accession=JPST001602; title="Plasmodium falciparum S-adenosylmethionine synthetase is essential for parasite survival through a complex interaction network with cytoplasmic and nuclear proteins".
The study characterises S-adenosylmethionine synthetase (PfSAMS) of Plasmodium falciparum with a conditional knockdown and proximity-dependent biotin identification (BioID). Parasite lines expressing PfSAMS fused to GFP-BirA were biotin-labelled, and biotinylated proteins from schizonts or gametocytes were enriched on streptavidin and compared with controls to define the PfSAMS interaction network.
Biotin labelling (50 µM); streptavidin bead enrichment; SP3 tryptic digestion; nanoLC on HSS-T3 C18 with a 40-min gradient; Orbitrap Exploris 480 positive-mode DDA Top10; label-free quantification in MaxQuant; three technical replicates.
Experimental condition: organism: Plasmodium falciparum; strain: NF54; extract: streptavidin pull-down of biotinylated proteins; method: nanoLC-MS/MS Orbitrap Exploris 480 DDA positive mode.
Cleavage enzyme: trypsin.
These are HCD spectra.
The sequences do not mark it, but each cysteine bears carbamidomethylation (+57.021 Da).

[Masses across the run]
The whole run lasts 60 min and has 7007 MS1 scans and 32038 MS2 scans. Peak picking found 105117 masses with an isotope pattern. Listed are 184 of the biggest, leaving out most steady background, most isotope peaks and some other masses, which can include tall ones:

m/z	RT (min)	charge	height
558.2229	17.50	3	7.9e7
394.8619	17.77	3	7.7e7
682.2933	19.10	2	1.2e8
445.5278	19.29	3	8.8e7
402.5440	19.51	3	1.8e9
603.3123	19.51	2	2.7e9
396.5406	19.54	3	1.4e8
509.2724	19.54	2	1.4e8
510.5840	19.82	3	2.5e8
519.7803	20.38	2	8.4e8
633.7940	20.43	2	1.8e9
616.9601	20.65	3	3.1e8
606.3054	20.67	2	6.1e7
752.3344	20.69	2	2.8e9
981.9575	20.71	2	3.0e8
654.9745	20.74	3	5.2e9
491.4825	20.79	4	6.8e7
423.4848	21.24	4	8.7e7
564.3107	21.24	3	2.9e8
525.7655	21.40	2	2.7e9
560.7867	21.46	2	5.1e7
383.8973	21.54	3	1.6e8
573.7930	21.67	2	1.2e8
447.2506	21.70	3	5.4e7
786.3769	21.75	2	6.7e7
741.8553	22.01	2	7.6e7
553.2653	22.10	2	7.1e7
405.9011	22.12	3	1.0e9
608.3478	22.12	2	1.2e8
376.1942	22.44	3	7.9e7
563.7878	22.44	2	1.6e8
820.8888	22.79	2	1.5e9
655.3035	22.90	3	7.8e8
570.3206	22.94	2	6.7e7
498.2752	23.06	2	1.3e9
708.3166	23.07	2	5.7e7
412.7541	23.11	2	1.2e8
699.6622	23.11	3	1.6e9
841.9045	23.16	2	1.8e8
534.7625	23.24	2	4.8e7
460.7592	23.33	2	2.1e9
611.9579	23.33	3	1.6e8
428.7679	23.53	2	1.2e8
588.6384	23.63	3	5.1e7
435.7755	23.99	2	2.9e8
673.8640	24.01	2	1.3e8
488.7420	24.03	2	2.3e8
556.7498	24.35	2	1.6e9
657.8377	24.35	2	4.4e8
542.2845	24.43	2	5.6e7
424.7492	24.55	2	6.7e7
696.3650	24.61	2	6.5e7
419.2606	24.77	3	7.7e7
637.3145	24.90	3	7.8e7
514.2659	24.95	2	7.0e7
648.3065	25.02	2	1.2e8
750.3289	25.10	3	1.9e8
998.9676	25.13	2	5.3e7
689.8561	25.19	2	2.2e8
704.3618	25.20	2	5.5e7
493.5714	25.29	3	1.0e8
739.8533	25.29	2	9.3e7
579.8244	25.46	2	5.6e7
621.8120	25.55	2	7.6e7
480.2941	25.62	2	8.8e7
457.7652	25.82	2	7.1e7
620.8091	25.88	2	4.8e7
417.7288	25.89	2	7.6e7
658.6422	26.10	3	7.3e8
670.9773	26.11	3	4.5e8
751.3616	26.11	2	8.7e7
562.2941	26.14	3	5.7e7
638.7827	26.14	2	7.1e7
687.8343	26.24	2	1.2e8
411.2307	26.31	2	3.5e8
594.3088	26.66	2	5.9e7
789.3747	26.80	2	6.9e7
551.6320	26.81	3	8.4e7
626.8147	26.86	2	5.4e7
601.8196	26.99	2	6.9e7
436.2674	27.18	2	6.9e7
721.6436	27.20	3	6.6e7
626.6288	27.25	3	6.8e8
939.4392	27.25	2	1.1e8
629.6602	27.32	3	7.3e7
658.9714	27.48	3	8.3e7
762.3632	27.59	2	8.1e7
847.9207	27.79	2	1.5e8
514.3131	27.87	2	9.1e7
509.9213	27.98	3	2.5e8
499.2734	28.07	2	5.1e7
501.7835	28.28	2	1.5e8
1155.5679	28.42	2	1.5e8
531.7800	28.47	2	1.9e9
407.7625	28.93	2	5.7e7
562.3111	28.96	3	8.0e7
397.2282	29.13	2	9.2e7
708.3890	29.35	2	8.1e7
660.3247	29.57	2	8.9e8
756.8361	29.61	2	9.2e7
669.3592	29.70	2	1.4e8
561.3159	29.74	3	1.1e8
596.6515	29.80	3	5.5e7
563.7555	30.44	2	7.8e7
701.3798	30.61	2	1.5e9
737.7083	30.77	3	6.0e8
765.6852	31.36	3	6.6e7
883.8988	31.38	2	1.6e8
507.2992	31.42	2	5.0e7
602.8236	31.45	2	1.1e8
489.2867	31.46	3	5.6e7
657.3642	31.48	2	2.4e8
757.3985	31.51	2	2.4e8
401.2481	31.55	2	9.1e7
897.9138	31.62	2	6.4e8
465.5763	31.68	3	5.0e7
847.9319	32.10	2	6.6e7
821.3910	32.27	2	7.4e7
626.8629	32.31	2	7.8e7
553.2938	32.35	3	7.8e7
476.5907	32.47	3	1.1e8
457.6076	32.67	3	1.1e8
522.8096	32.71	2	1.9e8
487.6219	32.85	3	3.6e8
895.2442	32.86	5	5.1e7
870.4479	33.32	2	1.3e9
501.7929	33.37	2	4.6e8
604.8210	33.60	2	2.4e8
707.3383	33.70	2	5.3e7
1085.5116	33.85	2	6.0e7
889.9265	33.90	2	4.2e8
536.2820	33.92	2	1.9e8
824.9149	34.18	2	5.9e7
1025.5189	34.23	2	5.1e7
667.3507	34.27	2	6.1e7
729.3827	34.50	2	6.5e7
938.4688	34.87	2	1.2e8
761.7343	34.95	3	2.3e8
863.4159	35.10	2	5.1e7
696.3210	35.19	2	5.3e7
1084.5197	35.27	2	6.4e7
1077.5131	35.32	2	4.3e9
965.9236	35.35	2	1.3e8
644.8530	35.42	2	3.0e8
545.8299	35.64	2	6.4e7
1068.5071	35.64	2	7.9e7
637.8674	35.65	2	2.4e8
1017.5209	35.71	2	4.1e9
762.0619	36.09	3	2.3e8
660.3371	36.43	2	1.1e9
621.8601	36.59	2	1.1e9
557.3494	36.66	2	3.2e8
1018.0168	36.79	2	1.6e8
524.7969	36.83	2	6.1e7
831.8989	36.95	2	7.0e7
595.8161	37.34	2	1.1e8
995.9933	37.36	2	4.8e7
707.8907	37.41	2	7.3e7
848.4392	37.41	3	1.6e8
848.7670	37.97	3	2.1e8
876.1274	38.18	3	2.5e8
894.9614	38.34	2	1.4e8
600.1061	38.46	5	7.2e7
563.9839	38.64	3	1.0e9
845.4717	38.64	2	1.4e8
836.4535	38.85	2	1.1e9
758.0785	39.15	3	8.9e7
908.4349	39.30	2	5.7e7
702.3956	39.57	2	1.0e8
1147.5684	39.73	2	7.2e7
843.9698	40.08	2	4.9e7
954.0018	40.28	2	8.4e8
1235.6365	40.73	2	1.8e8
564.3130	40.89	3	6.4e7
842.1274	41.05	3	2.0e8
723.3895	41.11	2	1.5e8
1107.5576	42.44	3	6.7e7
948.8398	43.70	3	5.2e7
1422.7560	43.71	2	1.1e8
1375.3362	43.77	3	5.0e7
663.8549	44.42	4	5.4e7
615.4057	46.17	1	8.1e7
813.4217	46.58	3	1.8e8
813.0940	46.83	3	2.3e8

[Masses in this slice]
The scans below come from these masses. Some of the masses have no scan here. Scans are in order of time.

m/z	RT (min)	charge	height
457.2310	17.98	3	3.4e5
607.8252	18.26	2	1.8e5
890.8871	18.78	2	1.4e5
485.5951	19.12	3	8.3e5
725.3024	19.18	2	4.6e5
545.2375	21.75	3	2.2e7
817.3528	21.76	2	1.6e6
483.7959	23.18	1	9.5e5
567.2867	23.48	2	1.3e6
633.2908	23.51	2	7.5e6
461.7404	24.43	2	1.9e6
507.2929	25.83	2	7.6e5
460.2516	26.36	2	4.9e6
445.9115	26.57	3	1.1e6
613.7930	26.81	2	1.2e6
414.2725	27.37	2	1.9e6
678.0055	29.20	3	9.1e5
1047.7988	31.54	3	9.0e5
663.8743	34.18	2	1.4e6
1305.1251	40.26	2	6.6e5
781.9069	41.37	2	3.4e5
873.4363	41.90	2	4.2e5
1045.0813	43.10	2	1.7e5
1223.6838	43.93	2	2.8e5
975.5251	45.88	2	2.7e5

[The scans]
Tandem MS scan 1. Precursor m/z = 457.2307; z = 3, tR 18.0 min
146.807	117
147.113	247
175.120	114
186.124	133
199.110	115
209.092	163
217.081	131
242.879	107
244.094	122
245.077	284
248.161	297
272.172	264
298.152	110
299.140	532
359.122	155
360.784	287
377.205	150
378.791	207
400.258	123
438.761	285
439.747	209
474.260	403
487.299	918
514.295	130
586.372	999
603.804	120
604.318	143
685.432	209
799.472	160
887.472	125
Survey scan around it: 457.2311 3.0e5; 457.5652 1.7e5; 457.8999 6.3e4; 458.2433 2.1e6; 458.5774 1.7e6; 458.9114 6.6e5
Peak labels: y(1) +R (175.120) | y(2) +P (272.172) | y(4) +SK (487.299) | y(5) +V (586.372) | y(6) +V (685.432) | y(7) +N (799.472) | y(10)(2+) +YDE (603.804) | a(2) (299.140) | int. DE-28 (217.081) | int. EN (244.094) | int. DE (245.077) | int. DEN (359.122)
Ranking:
  YYDENVVSKPR, probability 99%

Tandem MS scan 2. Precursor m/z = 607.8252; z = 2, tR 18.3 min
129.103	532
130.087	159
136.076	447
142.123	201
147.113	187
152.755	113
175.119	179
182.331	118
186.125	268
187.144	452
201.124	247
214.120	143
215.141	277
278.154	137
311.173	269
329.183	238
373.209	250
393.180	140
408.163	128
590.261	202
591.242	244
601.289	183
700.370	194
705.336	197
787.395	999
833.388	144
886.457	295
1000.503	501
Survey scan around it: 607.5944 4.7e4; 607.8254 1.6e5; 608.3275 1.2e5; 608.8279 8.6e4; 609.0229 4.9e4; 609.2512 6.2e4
Peak labels: y(1) +K (147.113) | y(3) +PE (373.209) | y(5) +NN (601.289) | y(6) +V (700.370) | y(7) +S (787.395) | y(8) +V (886.457) | y(9) +N (1000.503) | b(2) +LT (215.141) | b(3) +N (329.183) | y(1)-18 (129.103) | y(1)-17 (130.087) | b(3)-18 (311.173) | a(2) (187.144) | int. NV-28 (186.125) | int. NV (214.120)
Ranking:
  LTNVSVNNPEK, probability 99%

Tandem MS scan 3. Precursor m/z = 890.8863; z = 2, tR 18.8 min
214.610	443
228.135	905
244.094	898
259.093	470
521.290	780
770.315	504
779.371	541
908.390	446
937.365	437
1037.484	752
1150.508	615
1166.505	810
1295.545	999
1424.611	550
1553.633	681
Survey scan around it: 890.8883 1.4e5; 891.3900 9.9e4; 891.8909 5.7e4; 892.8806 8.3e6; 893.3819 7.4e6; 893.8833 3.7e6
Peak labels: y(5) (521.290) | y(7) +EE (779.371) | y(10) +EEE (1166.505) | y(11) +E (1295.545) | y(12) +E (1424.611) | y(13) +E (1553.633) | b(2) +IN (228.135) | int. NE (244.094) | int. EE (259.093)
Ranking:
  INEEEEEEEESSSLK, probability 90%

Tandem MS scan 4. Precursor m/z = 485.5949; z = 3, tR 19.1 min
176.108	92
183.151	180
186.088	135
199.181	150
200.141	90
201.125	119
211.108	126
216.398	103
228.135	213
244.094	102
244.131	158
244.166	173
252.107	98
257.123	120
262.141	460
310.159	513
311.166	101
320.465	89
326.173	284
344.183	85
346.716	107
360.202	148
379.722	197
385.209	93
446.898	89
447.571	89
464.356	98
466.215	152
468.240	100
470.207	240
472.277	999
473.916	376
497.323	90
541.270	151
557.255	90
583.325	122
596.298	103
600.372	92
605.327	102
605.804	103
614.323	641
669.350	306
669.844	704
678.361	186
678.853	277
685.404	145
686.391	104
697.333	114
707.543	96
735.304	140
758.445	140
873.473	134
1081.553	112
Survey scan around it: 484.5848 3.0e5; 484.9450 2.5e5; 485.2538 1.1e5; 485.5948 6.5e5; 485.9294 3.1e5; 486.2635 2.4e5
Peak labels: y(2) +DK (262.141) | y(4) +PL (472.277) | y(5) +K (600.372) | y(7) +SA (758.445) | y(7)(2+) (379.722) | y(8) +D (873.473) | y(9)(2+) +K(+226.08) (614.323) | y(10)(2+) +Q (678.361) | b(2) +VQ (228.135) | b(4) +K(+226.08)D (697.333) | y(2)-18 (244.131) | y(9)-18(2+) (605.327) | y(9)-17(2+) (605.804) | y(10)-18(2+) (669.350) | y(10)-17(2+) (669.844) | b(2)-17 (211.108) | a(2) (200.141) | int. PLD (326.173) | int. K(+226.08)D (470.207)
Ranking:
  VQK(+226.08)DSAKPLDK, probability 90%

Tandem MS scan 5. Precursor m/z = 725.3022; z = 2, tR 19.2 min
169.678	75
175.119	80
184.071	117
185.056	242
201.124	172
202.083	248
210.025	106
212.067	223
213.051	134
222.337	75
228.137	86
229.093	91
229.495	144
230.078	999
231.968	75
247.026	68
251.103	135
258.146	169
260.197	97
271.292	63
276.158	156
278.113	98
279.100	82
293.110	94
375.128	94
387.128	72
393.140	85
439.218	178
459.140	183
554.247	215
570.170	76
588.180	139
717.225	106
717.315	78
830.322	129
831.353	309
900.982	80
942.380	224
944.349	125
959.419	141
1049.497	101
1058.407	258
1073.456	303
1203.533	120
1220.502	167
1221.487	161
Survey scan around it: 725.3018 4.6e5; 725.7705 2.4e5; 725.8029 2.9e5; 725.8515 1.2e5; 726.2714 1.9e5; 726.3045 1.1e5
Peak labels: y(2) +EK (276.158) | y(3) +Y (439.218) | y(4) +D (554.247) | y(5) +Y (717.315) | y(6) +N (831.353) | y(7) +Q (959.419) | y(8) +N (1073.456) | y(9) +F (1220.502) | b(2) +DN (230.078) | y(2)-18 (258.146) | y(7)-17 (942.380) | b(2)-18 (212.067) | b(2)-17 (213.051) | a(2) (202.083) | int. YD-28 (251.103) | int. NY (278.113) | int. YD (279.100) | int. NYD (393.140)
Ranking:
  DNFNQNYDYEK, probability 99%

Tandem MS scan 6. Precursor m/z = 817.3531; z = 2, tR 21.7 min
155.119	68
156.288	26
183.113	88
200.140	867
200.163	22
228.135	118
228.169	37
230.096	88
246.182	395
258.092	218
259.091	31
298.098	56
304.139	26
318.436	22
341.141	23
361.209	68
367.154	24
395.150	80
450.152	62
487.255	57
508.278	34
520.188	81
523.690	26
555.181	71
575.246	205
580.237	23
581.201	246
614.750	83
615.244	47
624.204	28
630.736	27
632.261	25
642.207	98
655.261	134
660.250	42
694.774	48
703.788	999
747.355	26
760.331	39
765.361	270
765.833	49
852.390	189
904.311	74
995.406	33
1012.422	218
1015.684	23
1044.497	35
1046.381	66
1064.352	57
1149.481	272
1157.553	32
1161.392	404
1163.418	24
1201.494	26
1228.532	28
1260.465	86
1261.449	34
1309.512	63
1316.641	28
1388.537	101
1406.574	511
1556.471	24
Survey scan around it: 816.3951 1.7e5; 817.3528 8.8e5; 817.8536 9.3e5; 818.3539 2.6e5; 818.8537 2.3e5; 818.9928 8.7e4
Peak labels: y(2) +VK (246.182) | y(3) +D (361.209) | y(4) +F (508.278) | y(6) +PC (765.361) | y(7) +S (852.390) | y(8) +C (1012.422) | y(9) +H (1149.481) | y(9)(2+) (575.246) | y(10) +C (1309.512) | y(10)(2+) (655.261) | y(11) +P (1406.574) | y(11)(2+) (703.788) | y(12)(2+) +I (760.331) | b(2) +NI (228.135) | y(6)-18 (747.355) | y(8)-17 (995.406) | a(2) (200.140) | int. PC-28 (230.096) | int. PC (258.092) | int. CH (298.098) | int. PCH (395.150) | int. PCFD (520.188) | int. PCHC (555.181)
Ranking:
  NIPCHCSPCFDVK, probability 99%

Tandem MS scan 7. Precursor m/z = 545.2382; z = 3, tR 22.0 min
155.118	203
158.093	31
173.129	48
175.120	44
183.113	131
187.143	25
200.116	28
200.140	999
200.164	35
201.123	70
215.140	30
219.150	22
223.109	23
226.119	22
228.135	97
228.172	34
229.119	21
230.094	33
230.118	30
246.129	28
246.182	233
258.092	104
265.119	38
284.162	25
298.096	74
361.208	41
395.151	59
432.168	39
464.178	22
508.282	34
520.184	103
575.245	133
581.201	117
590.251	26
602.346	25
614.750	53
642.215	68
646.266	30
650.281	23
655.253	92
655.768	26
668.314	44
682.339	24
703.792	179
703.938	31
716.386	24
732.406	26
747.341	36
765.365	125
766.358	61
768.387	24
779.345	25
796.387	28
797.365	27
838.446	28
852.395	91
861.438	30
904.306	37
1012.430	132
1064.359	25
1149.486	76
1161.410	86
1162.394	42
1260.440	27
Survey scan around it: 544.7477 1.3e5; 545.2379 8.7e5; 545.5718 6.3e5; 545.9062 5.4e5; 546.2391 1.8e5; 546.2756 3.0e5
Same neutral mass as scan 6, at another charge and at about the same time. The peaks in common include that scan's y(4), y(6), y(7), y(8), y(9), y(9)(2+), y(10)(2+) and y(11)(2+).
Peak labels: y(2) +VK (246.182) | y(3) +D (361.208) | y(4) +F (508.282) | y(5) +C (668.314) | y(6) +P (765.365) | y(7) +S (852.395) | y(8) +C (1012.430) | y(9) +H (1149.486) | y(9)(2+) (575.245) | y(10)(2+) +C (655.253) | y(11)(2+) +P (703.792) | b(2) +NI (228.135) | y(2)-18 (228.172) | y(4)-17(2+) (246.129) | y(6)-18 (747.341) | y(10)-18(2+) (646.266) | a(2) (200.140) | int. PC (258.092) | int. CH (298.096) | int. PCH (395.151) | int. PCHCS (642.215)
Ranking:
  NIPCHCSPCFDVK, probability 99%

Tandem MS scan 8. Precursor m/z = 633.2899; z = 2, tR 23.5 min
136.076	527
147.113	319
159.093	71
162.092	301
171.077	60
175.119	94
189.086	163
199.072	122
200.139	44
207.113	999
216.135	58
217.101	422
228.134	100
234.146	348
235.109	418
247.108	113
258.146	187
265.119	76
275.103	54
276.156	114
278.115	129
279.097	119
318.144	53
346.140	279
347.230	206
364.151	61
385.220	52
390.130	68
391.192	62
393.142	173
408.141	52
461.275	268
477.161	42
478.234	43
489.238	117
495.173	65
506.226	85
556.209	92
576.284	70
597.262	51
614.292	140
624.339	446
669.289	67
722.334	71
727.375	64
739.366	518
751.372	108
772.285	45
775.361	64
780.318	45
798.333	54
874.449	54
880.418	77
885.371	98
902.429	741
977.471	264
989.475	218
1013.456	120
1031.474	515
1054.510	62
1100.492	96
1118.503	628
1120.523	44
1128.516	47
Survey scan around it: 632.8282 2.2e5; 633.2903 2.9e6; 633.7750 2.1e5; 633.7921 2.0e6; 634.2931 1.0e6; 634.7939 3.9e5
Peak labels: y(1) +K (147.113) | y(2) +S (234.146) | y(3) +L (347.230) | y(4) +N (461.275) | y(5) +Y (624.339) | y(6) +D (739.366) | y(7) +Y (902.429) | y(8) +E (1031.474) | y(9) +S (1118.503) | b(2) +FS (235.109) | b(3) +E (364.151) | y(2)-18 (216.135) | y(6)-17 (722.334) | y(8)-18 (1013.456) | y(9)-18 (1100.492) | b(2)-18 (217.101) | b(3)-18 (346.140) | a(2) (207.113) | int. NL-28 (200.139) | int. NL (228.134) | int. YN (278.115) | int. YD (279.097) | int. EYD-18 (390.130) | int. DYN (393.142) | int. EYD (408.141) | int. YNLS (478.234) | int. SEYD (495.173) | int. DYNL (506.226) | int. YDYN (556.209) | imm Y (136.076)
Ranking:
  FSEYDYNLSK, probability 99%
Probably co-isolated: RIDNDLFDEK, 2+, precursor 632.81. Ions: y(2) (276.156) | b(3) (385.220) | b(5) (614.292) | b(6) (727.375) | b(7) (874.449) | b(8) (989.475)

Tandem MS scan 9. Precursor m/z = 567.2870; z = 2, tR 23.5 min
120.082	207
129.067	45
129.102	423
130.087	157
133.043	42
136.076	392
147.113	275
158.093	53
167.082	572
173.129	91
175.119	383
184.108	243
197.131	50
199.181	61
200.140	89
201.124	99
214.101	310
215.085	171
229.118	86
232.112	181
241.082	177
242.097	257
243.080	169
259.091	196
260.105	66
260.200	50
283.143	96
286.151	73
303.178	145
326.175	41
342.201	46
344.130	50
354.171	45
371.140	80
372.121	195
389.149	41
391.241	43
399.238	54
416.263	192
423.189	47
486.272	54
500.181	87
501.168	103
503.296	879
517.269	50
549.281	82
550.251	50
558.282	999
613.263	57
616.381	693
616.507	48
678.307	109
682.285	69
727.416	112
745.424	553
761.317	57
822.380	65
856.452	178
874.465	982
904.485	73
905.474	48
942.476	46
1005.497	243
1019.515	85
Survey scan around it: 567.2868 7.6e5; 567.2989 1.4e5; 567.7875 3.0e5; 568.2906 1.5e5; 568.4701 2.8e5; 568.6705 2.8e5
Peak labels: y(1) +R (175.119) | y(2) +Q (303.178) | y(3) +L (416.263) | y(4) +S (503.296) | y(5) +L (616.381) | y(6) +E (745.424) | y(7) +E (874.465) | y(8) +M (1005.497) | b(2) +QM (260.105) | b(3) +E (389.149) | y(1)-17 (158.093) | y(2)-17 (286.151) | y(3)-17 (399.238) | y(4)-17 (486.272) | y(6)-18 (727.416) | y(7)-18 (856.452) | b(2)-18 (242.097) | b(2)-17 (243.080) | b(3)-18 (371.140) | b(3)-17 (372.121) | b(4)-18 (500.181) | b(4)-17 (501.168) | b(5)-18 (613.263) | a(2) (232.112) | precursor-18(2+) (558.282) | int. LS-28 (173.129) | int. LS (201.124) | int. EE-18 (241.082) | int. EE (259.091)
Ranking:
  QMEELSLQR, probability 99%

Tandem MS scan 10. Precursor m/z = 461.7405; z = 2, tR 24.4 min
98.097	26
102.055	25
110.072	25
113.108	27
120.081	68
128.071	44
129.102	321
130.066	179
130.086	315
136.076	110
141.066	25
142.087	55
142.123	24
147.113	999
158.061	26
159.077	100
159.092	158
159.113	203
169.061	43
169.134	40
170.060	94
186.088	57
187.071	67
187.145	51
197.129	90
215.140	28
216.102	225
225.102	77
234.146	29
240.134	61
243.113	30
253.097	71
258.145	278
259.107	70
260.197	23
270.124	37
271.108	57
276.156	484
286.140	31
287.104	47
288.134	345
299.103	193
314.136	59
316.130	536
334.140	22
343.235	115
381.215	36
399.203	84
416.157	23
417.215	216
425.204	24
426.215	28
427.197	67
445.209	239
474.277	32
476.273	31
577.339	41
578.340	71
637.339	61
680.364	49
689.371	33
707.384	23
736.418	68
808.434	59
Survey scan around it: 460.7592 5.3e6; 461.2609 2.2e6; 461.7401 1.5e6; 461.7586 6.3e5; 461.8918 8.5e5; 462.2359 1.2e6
Peak labels: y(1) +K (147.113) | y(3) +PV (343.235) | y(4) +M (474.277) | y(5) +Y (637.339) | b(2) +DA (187.071) | b(3) +V (286.140) | y(1)-18 (129.102) | y(1)-17 (130.086) | b(2)-18 (169.061) | a(2) (159.077) | a(3) (258.145) | imm Y (136.076)
Ranking:
  DAVYMPVK, probability 98%

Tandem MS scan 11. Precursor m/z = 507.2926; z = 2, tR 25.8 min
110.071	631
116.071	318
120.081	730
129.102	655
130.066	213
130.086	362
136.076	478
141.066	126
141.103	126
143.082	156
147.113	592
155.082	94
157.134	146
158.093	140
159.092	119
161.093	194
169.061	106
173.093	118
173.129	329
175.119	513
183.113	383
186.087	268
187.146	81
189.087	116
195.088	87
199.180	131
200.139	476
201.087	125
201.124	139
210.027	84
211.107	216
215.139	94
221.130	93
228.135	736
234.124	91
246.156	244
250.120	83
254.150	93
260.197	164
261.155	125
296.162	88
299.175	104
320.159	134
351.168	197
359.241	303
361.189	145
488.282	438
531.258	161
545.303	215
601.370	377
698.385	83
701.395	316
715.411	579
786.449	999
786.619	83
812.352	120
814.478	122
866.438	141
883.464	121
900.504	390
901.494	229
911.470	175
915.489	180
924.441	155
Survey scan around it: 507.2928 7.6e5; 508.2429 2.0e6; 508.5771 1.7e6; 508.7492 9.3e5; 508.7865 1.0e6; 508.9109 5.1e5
Peak labels: y(1) +R (175.119) | y(3) +AL (359.241) | y(4) +E (488.282) | y(5) +L (601.370) | y(6) +N (715.411) | y(7) +A (786.449) | b(2) +LN (228.135) | b(3) +A (299.175) | y(1)-17 (158.093) | y(6)-17 (698.385) | y(8)-17 (883.464) | b(2)-17 (211.107) | a(2) (200.139)
Ranking:
  LNANLEALR, probability 99%

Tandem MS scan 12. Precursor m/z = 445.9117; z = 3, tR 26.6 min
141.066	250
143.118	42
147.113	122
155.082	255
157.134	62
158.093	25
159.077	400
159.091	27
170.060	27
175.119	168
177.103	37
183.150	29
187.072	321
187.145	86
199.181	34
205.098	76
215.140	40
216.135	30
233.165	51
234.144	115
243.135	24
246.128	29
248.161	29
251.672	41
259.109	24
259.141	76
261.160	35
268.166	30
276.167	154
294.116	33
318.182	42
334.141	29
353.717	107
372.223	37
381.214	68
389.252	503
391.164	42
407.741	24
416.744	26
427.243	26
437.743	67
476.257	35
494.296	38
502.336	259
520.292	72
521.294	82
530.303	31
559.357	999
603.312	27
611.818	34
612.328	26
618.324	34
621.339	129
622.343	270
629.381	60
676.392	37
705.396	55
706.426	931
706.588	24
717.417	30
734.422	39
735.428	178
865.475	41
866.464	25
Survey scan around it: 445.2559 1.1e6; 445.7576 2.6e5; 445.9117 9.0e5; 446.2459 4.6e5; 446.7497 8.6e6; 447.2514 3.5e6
Peak labels: y(1) +K (147.113) | y(2) +S (234.144) | y(3) +F (381.214) | y(4) +I (494.296) | y(7) +EIE (865.475) | y(10)(2+) +NDK (611.818) | y(2)-18 (216.135) | y(10)-17(2+) (603.312)
Ranking:
  INDKEIEIFSK, probability 90%
Probably co-isolated: GEFGIITR, 2+, precursor 446.75. Ions: y(1) (175.119) | b(2) (187.072) | y(2) (276.167) | b(3) (334.141) | y(3) (389.252) | b(4) (391.164) | y(4) (502.336) | y(5) (559.357) | y(6) (706.426)

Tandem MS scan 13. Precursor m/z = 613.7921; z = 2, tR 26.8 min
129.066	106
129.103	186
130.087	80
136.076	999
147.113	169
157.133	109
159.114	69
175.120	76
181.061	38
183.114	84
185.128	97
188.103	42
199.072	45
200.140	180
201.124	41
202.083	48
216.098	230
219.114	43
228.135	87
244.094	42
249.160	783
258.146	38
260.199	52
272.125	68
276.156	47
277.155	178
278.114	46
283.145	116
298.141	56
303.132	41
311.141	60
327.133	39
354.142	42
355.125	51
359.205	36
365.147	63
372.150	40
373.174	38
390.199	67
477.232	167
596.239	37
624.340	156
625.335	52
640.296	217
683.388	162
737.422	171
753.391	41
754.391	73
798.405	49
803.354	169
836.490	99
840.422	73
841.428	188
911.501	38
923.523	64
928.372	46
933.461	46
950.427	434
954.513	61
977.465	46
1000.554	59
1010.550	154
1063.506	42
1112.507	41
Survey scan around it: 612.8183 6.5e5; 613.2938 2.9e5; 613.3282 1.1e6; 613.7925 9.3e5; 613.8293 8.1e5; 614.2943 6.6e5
Peak labels: y(1) +K (147.113) | y(2) +E (276.156) | y(3) +N (390.199) | y(4) +S (477.232) | y(5) +Y (640.296) | y(6) +Y (803.354) | y(7) +F (950.427) | y(8) +I (1063.506) | b(2) +YI (277.155) | y(1)-18 (129.103) | y(1)-17 (130.087) | y(2)-18 (258.146) | y(3)-17 (373.174) | a(2) (249.160) | int. SN (202.083) | int. NE (244.094) | int. FY-28 (283.145) | int. FY (311.141) | int. YY (327.133) | int. YSN (365.147) | imm Y (136.076)
Ranking:
  YIFYYSNEK, probability 99%
Probably co-isolated: TNSSVISNYIK, 2+, precursor 613.33. Ions: b(2) (216.098) | y(2) (260.199) | b(3) (303.132) | y(5) (624.340) | y(6) (737.422) | y(7) (836.490) | y(8) (923.523) | y(9) (1010.550)

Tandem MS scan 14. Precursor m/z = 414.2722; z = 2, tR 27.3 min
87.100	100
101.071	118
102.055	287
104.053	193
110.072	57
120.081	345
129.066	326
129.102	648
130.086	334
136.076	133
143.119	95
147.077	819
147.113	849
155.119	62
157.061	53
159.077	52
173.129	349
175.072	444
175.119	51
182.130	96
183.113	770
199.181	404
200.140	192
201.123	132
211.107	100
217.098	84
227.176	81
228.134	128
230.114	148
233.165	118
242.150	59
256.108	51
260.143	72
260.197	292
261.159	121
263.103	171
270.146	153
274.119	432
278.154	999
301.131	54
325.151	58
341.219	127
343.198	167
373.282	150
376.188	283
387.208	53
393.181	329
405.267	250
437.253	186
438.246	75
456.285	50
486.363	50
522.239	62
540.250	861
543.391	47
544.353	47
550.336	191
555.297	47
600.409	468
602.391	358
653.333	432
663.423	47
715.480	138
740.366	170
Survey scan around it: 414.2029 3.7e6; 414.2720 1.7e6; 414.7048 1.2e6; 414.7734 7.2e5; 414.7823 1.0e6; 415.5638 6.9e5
Peak labels: y(1) +K (147.113) | y(2) +L (260.197) | y(3) +L (373.282) | y(4) +L (486.363) | y(5) +G (543.391) | y(6) +G (600.409) | b(2) +QV (228.134) | y(1)-18 (129.102) | y(1)-17 (130.086) | b(2)-17 (211.107) | b(4)-17 (325.151) | b(5)-18 (437.253) | b(6)-18 (550.336) | b(7)-18 (663.423) | a(1) (101.071) | a(2) (200.140) | precursor-18(2+) (405.267) | int. GGLL (341.219)
Ranking:
  QVGGLLLK, probability 99%
Probably co-isolated: SSIFDMK, 2+, precursor 414.20. Ions: b(2) (175.072) | y(2) (278.154) | y(3) (393.181) | y(4) (540.250) | y(5) (653.333) | y(6) (740.366)

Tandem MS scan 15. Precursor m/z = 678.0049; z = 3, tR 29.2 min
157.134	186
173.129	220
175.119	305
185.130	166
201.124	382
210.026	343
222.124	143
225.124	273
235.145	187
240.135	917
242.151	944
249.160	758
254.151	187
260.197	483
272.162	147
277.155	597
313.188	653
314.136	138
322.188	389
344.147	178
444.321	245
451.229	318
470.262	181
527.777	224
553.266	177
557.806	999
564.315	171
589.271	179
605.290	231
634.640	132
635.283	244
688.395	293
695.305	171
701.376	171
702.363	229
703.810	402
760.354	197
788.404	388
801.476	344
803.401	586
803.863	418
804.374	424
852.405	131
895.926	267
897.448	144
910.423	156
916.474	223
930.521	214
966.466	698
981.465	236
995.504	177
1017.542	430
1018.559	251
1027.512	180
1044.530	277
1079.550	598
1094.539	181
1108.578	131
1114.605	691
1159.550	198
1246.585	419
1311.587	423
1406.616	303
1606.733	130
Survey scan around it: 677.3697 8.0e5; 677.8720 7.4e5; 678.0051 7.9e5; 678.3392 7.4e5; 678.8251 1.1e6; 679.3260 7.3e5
Peak labels: y(1) +R (175.119) | y(2) +F (322.188) | y(3) +E (451.229) | y(4) +L (564.315) | y(5) +H (701.376) | y(6) +S (788.404) | y(7) +Q (916.474) | y(8) +Q (1044.530) | y(9) +D (1159.550) | y(10) +S (1246.585) | y(11) +C (1406.616) | y(11)(2+) (703.810) | y(12)(2+) +L (760.354) | y(13) +S (1606.733) | y(13)(2+) (803.863) | y(15)(2+) +AL (895.926) | b(2) +IQ (242.151) | b(3) +A (313.188) | y(11)-17(2+) (695.305) | b(2)-17 (225.124) | int. ALS-18 (254.151) | int. ALS (272.162)
Ranking:
  IQALSLCSDQQSHLEFR, probability 99%

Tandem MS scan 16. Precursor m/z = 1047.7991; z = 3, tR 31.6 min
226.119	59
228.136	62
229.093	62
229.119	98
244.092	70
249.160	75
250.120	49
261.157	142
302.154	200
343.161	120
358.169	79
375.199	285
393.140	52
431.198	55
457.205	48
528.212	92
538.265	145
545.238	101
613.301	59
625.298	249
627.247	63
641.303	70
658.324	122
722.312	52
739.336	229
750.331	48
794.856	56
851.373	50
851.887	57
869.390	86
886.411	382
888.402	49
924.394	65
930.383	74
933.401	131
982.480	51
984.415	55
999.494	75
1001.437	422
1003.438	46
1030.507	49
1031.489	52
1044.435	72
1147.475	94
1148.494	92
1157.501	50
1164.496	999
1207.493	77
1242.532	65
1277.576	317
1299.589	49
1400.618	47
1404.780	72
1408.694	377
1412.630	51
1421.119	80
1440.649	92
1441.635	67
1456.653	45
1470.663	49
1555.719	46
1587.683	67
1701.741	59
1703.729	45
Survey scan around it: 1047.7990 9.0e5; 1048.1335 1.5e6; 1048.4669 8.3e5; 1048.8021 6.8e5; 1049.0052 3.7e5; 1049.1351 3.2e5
Peak labels: y(2) +NK (261.157) | y(3) +N (375.199) | y(4) +Y (538.265) | y(5) +S (625.298) | y(6) +N (739.336) | y(8) +DF (1001.437) | y(9) +Y (1164.496) | y(10) +I (1277.576) | y(11) +Y (1440.649) | y(20)(2+) (1242.532) | b(3) +MAV (302.154) | b(4) +E (431.198) | b(5) +N (545.238) | b(6) +I (658.324) | b(8) +NN (886.411) | b(9) +I (999.494) | b(14) (1587.683) | b(15) +N (1701.741) | b(15)(2+) (851.373) | y(3)-17 (358.169) | y(6)-17 (722.312) | y(8)-17 (984.415) | y(9)-17 (1147.475) | b(5)-17 (528.212) | b(6)-17 (641.303) | b(8)-17 (869.390) | b(9)-17 (982.480) | b(11)-17(2+) (613.301) | b(16)-17(2+) (924.394) | int. NI (228.136) | int. NN (229.093) | int. VE (229.119) | int. EN (244.092) | int. VEN (343.161) | int. DNY (393.140) | int. NNID (457.205)
Ranking:
  MAVENINNIDKDDDNYIYDFNSYNNK, probability 99%

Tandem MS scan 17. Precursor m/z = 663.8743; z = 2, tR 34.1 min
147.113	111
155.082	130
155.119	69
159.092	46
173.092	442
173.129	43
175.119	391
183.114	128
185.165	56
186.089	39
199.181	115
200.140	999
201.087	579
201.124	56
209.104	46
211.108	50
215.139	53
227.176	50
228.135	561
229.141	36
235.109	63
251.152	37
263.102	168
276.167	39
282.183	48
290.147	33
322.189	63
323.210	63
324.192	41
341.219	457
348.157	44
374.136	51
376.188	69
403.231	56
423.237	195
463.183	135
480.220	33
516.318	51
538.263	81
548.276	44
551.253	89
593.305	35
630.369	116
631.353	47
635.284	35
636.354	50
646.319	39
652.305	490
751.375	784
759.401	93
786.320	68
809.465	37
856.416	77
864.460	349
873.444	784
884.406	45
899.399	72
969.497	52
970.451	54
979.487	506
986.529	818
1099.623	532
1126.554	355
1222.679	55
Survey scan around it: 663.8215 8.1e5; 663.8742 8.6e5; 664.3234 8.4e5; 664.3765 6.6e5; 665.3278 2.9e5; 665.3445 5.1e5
Peak labels: y(1) +R (175.119) | y(2) +D (290.147) | y(3) +L (403.231) | y(4) +L (516.318) | y(6) +EN (759.401) | y(7) +N (873.444) | y(8) +I (986.529) | y(9) +L (1099.623) | b(2) +NL (228.135) | b(3) +L (341.219) | y(7)-17 (856.416) | y(8)-17 (969.497) | b(2)-17 (211.108) | b(3)-18 (323.210) | b(3)-17 (324.192) | a(2) (200.140) | int. LL-28 (199.181) | int. LL (227.176)
Ranking:
  NLLINENLLDR, probability 99%

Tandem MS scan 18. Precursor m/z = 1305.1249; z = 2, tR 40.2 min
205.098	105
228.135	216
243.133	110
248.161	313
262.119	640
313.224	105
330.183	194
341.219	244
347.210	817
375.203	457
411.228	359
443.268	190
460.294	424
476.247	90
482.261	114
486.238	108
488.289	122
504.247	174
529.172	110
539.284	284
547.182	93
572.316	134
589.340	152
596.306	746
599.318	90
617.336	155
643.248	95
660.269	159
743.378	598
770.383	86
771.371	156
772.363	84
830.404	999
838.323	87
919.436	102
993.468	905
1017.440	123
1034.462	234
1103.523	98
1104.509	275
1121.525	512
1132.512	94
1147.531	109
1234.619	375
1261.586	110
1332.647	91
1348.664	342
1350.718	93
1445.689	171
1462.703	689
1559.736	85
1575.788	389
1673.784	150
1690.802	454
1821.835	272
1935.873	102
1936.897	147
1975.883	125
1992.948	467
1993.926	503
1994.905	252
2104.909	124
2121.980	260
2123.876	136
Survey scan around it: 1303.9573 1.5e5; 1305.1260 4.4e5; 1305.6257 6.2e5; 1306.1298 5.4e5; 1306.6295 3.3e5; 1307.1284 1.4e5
Peak labels: y(2) +TK (248.161) | y(3) +Y (411.228) | y(4) +A (482.261) | y(5) +G (539.284) | y(6) +G (596.306) | y(7) +F (743.378) | y(8) +S (830.404) | y(9) +Y (993.468) | y(10) +Q (1121.525) | y(11) +L (1234.619) | y(12) +N (1348.664) | y(13) +N (1462.703) | y(14) +I (1575.788) | y(15) +D (1690.802) | y(16) +M (1821.835) | y(17) +N (1935.873) | y(18) +G (1992.948) | y(19) +E (2121.980) | b(2) +FG (205.098) | b(3) +G (262.119) | b(4) +L (375.203) | b(5) +L (488.289) | b(6) +E (617.336) | b(9) +GNM (919.436) | b(10) +D (1034.462) | b(11) +I (1147.531) | b(12) +N (1261.586) | y(10)-18 (1103.523) | y(10)-17 (1104.509) | y(13)-17 (1445.689) | y(15)-17 (1673.784) | y(18)-17 (1975.883) | y(19)-17 (2104.909) | b(6)-18 (599.318) | b(8)-18 (770.383) | b(8)-17 (771.371) | b(10)-17 (1017.440) | a(4) (347.210) | a(5) (460.294) | int. IN (228.135) | int. LE (243.133) | int. GGLL (341.219)
Ranking:
  FGGLLEGNMDINNLQYSFGGAYTK, probability 99%

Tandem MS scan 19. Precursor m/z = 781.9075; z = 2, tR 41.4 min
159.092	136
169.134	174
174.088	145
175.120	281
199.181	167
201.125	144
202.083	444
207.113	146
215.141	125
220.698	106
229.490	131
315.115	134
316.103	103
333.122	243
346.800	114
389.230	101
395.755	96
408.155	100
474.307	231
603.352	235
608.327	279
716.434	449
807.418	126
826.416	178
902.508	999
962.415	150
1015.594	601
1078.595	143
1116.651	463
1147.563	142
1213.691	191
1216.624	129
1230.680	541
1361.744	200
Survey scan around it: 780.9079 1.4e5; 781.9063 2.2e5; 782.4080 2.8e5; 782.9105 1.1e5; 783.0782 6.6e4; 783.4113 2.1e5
Peak labels: y(1) +R (175.120) | y(4) +SVL (474.307) | y(5) +E (603.352) | y(6) +I (716.434) | y(7) +W (902.508) | y(8) +L (1015.594) | y(9) +T (1116.651) | y(10) +N (1230.680) | y(11) +M (1361.744) | b(2) +NS (202.083) | b(3) +M (333.122) | b(3)-18 (315.115) | a(2) (174.088) | int. TL (215.141) | imm W (159.092)
Ranking:
  NSMNTLWIESVLR, probability 99%

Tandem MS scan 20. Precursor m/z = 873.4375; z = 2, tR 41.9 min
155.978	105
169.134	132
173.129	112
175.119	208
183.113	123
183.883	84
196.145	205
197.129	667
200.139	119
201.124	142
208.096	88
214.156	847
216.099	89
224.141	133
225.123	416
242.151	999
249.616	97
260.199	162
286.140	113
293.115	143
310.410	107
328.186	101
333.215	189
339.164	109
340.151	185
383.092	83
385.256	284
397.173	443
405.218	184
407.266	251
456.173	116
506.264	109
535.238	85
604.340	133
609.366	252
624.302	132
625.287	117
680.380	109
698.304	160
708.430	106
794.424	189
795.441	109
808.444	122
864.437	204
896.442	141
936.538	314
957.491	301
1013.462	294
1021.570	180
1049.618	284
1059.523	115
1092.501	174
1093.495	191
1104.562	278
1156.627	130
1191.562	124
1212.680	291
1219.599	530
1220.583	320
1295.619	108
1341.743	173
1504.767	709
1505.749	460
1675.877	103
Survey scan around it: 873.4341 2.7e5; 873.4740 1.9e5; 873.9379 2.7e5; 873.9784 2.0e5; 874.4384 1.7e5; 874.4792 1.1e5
Peak labels: y(2) +LK (260.199) | y(3) +F (407.266) | y(5) +CI (680.380) | y(6) +N (794.424) | y(7) +Y (957.491) | y(8) +F (1104.562) | y(9) +D (1219.599) | b(2) +QI (242.151) | b(2)-18 (224.141) | b(2)-17 (225.123) | b(3)-18 (339.164) | b(3)-17 (340.151) | b(4)-17 (397.173) | b(6)-18 (624.302) | b(6)-17 (625.287) | a(2) (214.156) | precursor-18(2+) (864.437) | int. IDG (286.140) | int. NCIF (535.238)
Ranking:
  QIDGLDFYNCIFLK, probability 99%
Probably co-isolated: IQYEYLDIVYLSVK, 2+, precursor 873.48. Ions: y(3) (333.215) | b(3) (405.218) | y(5) (609.366) | y(6) (708.430) | y(8) (936.538) | y(11) (1341.743)

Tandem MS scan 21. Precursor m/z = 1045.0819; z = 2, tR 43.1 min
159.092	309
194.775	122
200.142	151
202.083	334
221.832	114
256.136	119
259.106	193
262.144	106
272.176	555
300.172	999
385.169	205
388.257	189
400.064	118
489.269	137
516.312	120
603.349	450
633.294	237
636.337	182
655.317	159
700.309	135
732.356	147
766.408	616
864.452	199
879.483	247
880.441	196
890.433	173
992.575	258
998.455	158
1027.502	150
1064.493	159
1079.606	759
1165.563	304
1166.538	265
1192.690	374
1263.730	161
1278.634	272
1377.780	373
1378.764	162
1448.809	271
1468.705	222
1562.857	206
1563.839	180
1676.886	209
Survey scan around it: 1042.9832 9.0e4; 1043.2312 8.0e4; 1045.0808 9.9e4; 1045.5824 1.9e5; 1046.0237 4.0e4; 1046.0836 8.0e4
Peak labels: y(4) (388.257) | y(6) +GA (516.312) | y(7) +S (603.349) | y(8) +Y (766.408) | y(9) +I (879.483) | y(10) +L (992.575) | y(11) +S (1079.606) | y(12) +I (1192.690) | y(13) +A (1263.730) | y(14) +N (1377.780) | y(15) +A (1448.809) | y(16) +N (1562.857) | y(17) +N (1676.886) | b(2) +IW (300.172) | b(8)-17 (880.441) | a(2) (272.176) | imm W (159.092)
Ranking:
  IWINNANAISLIYSGAGALK, probability 99%

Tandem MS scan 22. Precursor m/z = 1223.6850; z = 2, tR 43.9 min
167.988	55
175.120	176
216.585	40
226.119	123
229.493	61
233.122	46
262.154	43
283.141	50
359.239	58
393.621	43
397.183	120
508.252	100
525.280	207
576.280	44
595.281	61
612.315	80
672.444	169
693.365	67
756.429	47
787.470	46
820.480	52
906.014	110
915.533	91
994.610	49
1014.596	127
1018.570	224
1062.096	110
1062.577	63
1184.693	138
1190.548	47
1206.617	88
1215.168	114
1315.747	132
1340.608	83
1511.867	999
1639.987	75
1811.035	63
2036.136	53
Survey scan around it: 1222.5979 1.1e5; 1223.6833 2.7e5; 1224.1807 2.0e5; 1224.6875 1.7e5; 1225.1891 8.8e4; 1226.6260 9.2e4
Peak labels: y(1) +R (175.120) | y(3) +AI (359.239) | y(6) +SLL (672.444) | y(7) +D (787.470) | y(8) +Q (915.533) | y(9) +V (1014.596) | y(11) +GI (1184.693) | y(12) +M (1315.747) | y(14) +PV (1511.867) | y(14)(2+) (756.429) | y(15) +K (1639.987) | y(15)(2+) (820.480) | y(17) +GN (1811.035) | y(17)(2+) (906.014) | y(19) +PQ (2036.136) | y(19)(2+) (1018.570) | y(20)(2+) +S (1062.096) | b(7) (693.365) | precursor-17(2+) (1215.168) | int. PQ (226.119) | int. PQG (283.141) | int. PQGN (397.183) | int. PQGNK (525.280)
Ranking:
  (-17.03)-QIVSPQGNKPVMGIVQDSLLAIR, probability 99%

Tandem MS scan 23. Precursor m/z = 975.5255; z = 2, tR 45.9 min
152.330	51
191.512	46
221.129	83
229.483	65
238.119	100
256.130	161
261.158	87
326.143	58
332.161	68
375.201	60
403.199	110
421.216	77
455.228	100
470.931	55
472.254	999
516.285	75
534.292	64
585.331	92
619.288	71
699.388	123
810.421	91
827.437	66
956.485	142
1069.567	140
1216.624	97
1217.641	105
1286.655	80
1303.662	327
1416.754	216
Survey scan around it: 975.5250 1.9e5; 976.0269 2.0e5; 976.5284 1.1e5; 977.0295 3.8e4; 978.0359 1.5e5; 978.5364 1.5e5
Peak labels: y(2) +NK (261.158) | y(3) +N (375.201) | y(4) +P (472.254) | y(5) +L (585.331) | y(6) +N (699.388) | y(7) +Q (827.437) | y(8) +E (956.485) | y(9) +L (1069.567) | y(10) +F (1216.624) | y(11) +S (1303.662) | y(12) +L (1416.754) | b(4) (421.216) | b(5) +L (534.292) | y(4)-17 (455.228) | y(7)-17 (810.421) | y(11)-17 (1286.655) | b(3)-18 (256.130) | b(4)-18 (403.199) | b(5)-18 (516.285)
Ranking:
  ATTFLLSFLEQNLPNNK, probability 99%

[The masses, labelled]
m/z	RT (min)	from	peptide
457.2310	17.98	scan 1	YYDENVVSKPR
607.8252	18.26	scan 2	LTNVSVNNPEK
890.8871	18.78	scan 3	INEEEEEEEESSSLK
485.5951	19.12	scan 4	VQK(+226.08)DSAKPLDK
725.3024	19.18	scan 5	DNFNQNYDYEK
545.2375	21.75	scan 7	NIPCHCSPCFDVK
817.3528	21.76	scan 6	NIPCHCSPCFDVK
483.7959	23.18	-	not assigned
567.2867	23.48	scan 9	QMEELSLQR
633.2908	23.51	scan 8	FSEYDYNLSK
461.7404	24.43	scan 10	DAVYMPVK
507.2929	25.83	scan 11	LNANLEALR
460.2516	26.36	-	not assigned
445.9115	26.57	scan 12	INDKEIEIFSK
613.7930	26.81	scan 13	YIFYYSNEK
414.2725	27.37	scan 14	QVGGLLLK
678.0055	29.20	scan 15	IQALSLCSDQQSHLEFR
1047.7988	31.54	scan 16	MAVENINNIDKDDDNYIYDFNSYNNK
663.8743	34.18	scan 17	NLLINENLLDR
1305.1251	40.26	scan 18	FGGLLEGNMDINNLQYSFGGAYTK
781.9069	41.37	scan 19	NSMNTLWIESVLR
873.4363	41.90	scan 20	QIDGLDFYNCIFLK
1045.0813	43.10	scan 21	IWINNANAISLIYSGAGALK
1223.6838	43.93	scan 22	(-17.03)-QIVSPQGNKPVMGIVQDSLLAIR
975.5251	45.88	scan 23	ATTFLLSFLEQNLPNNK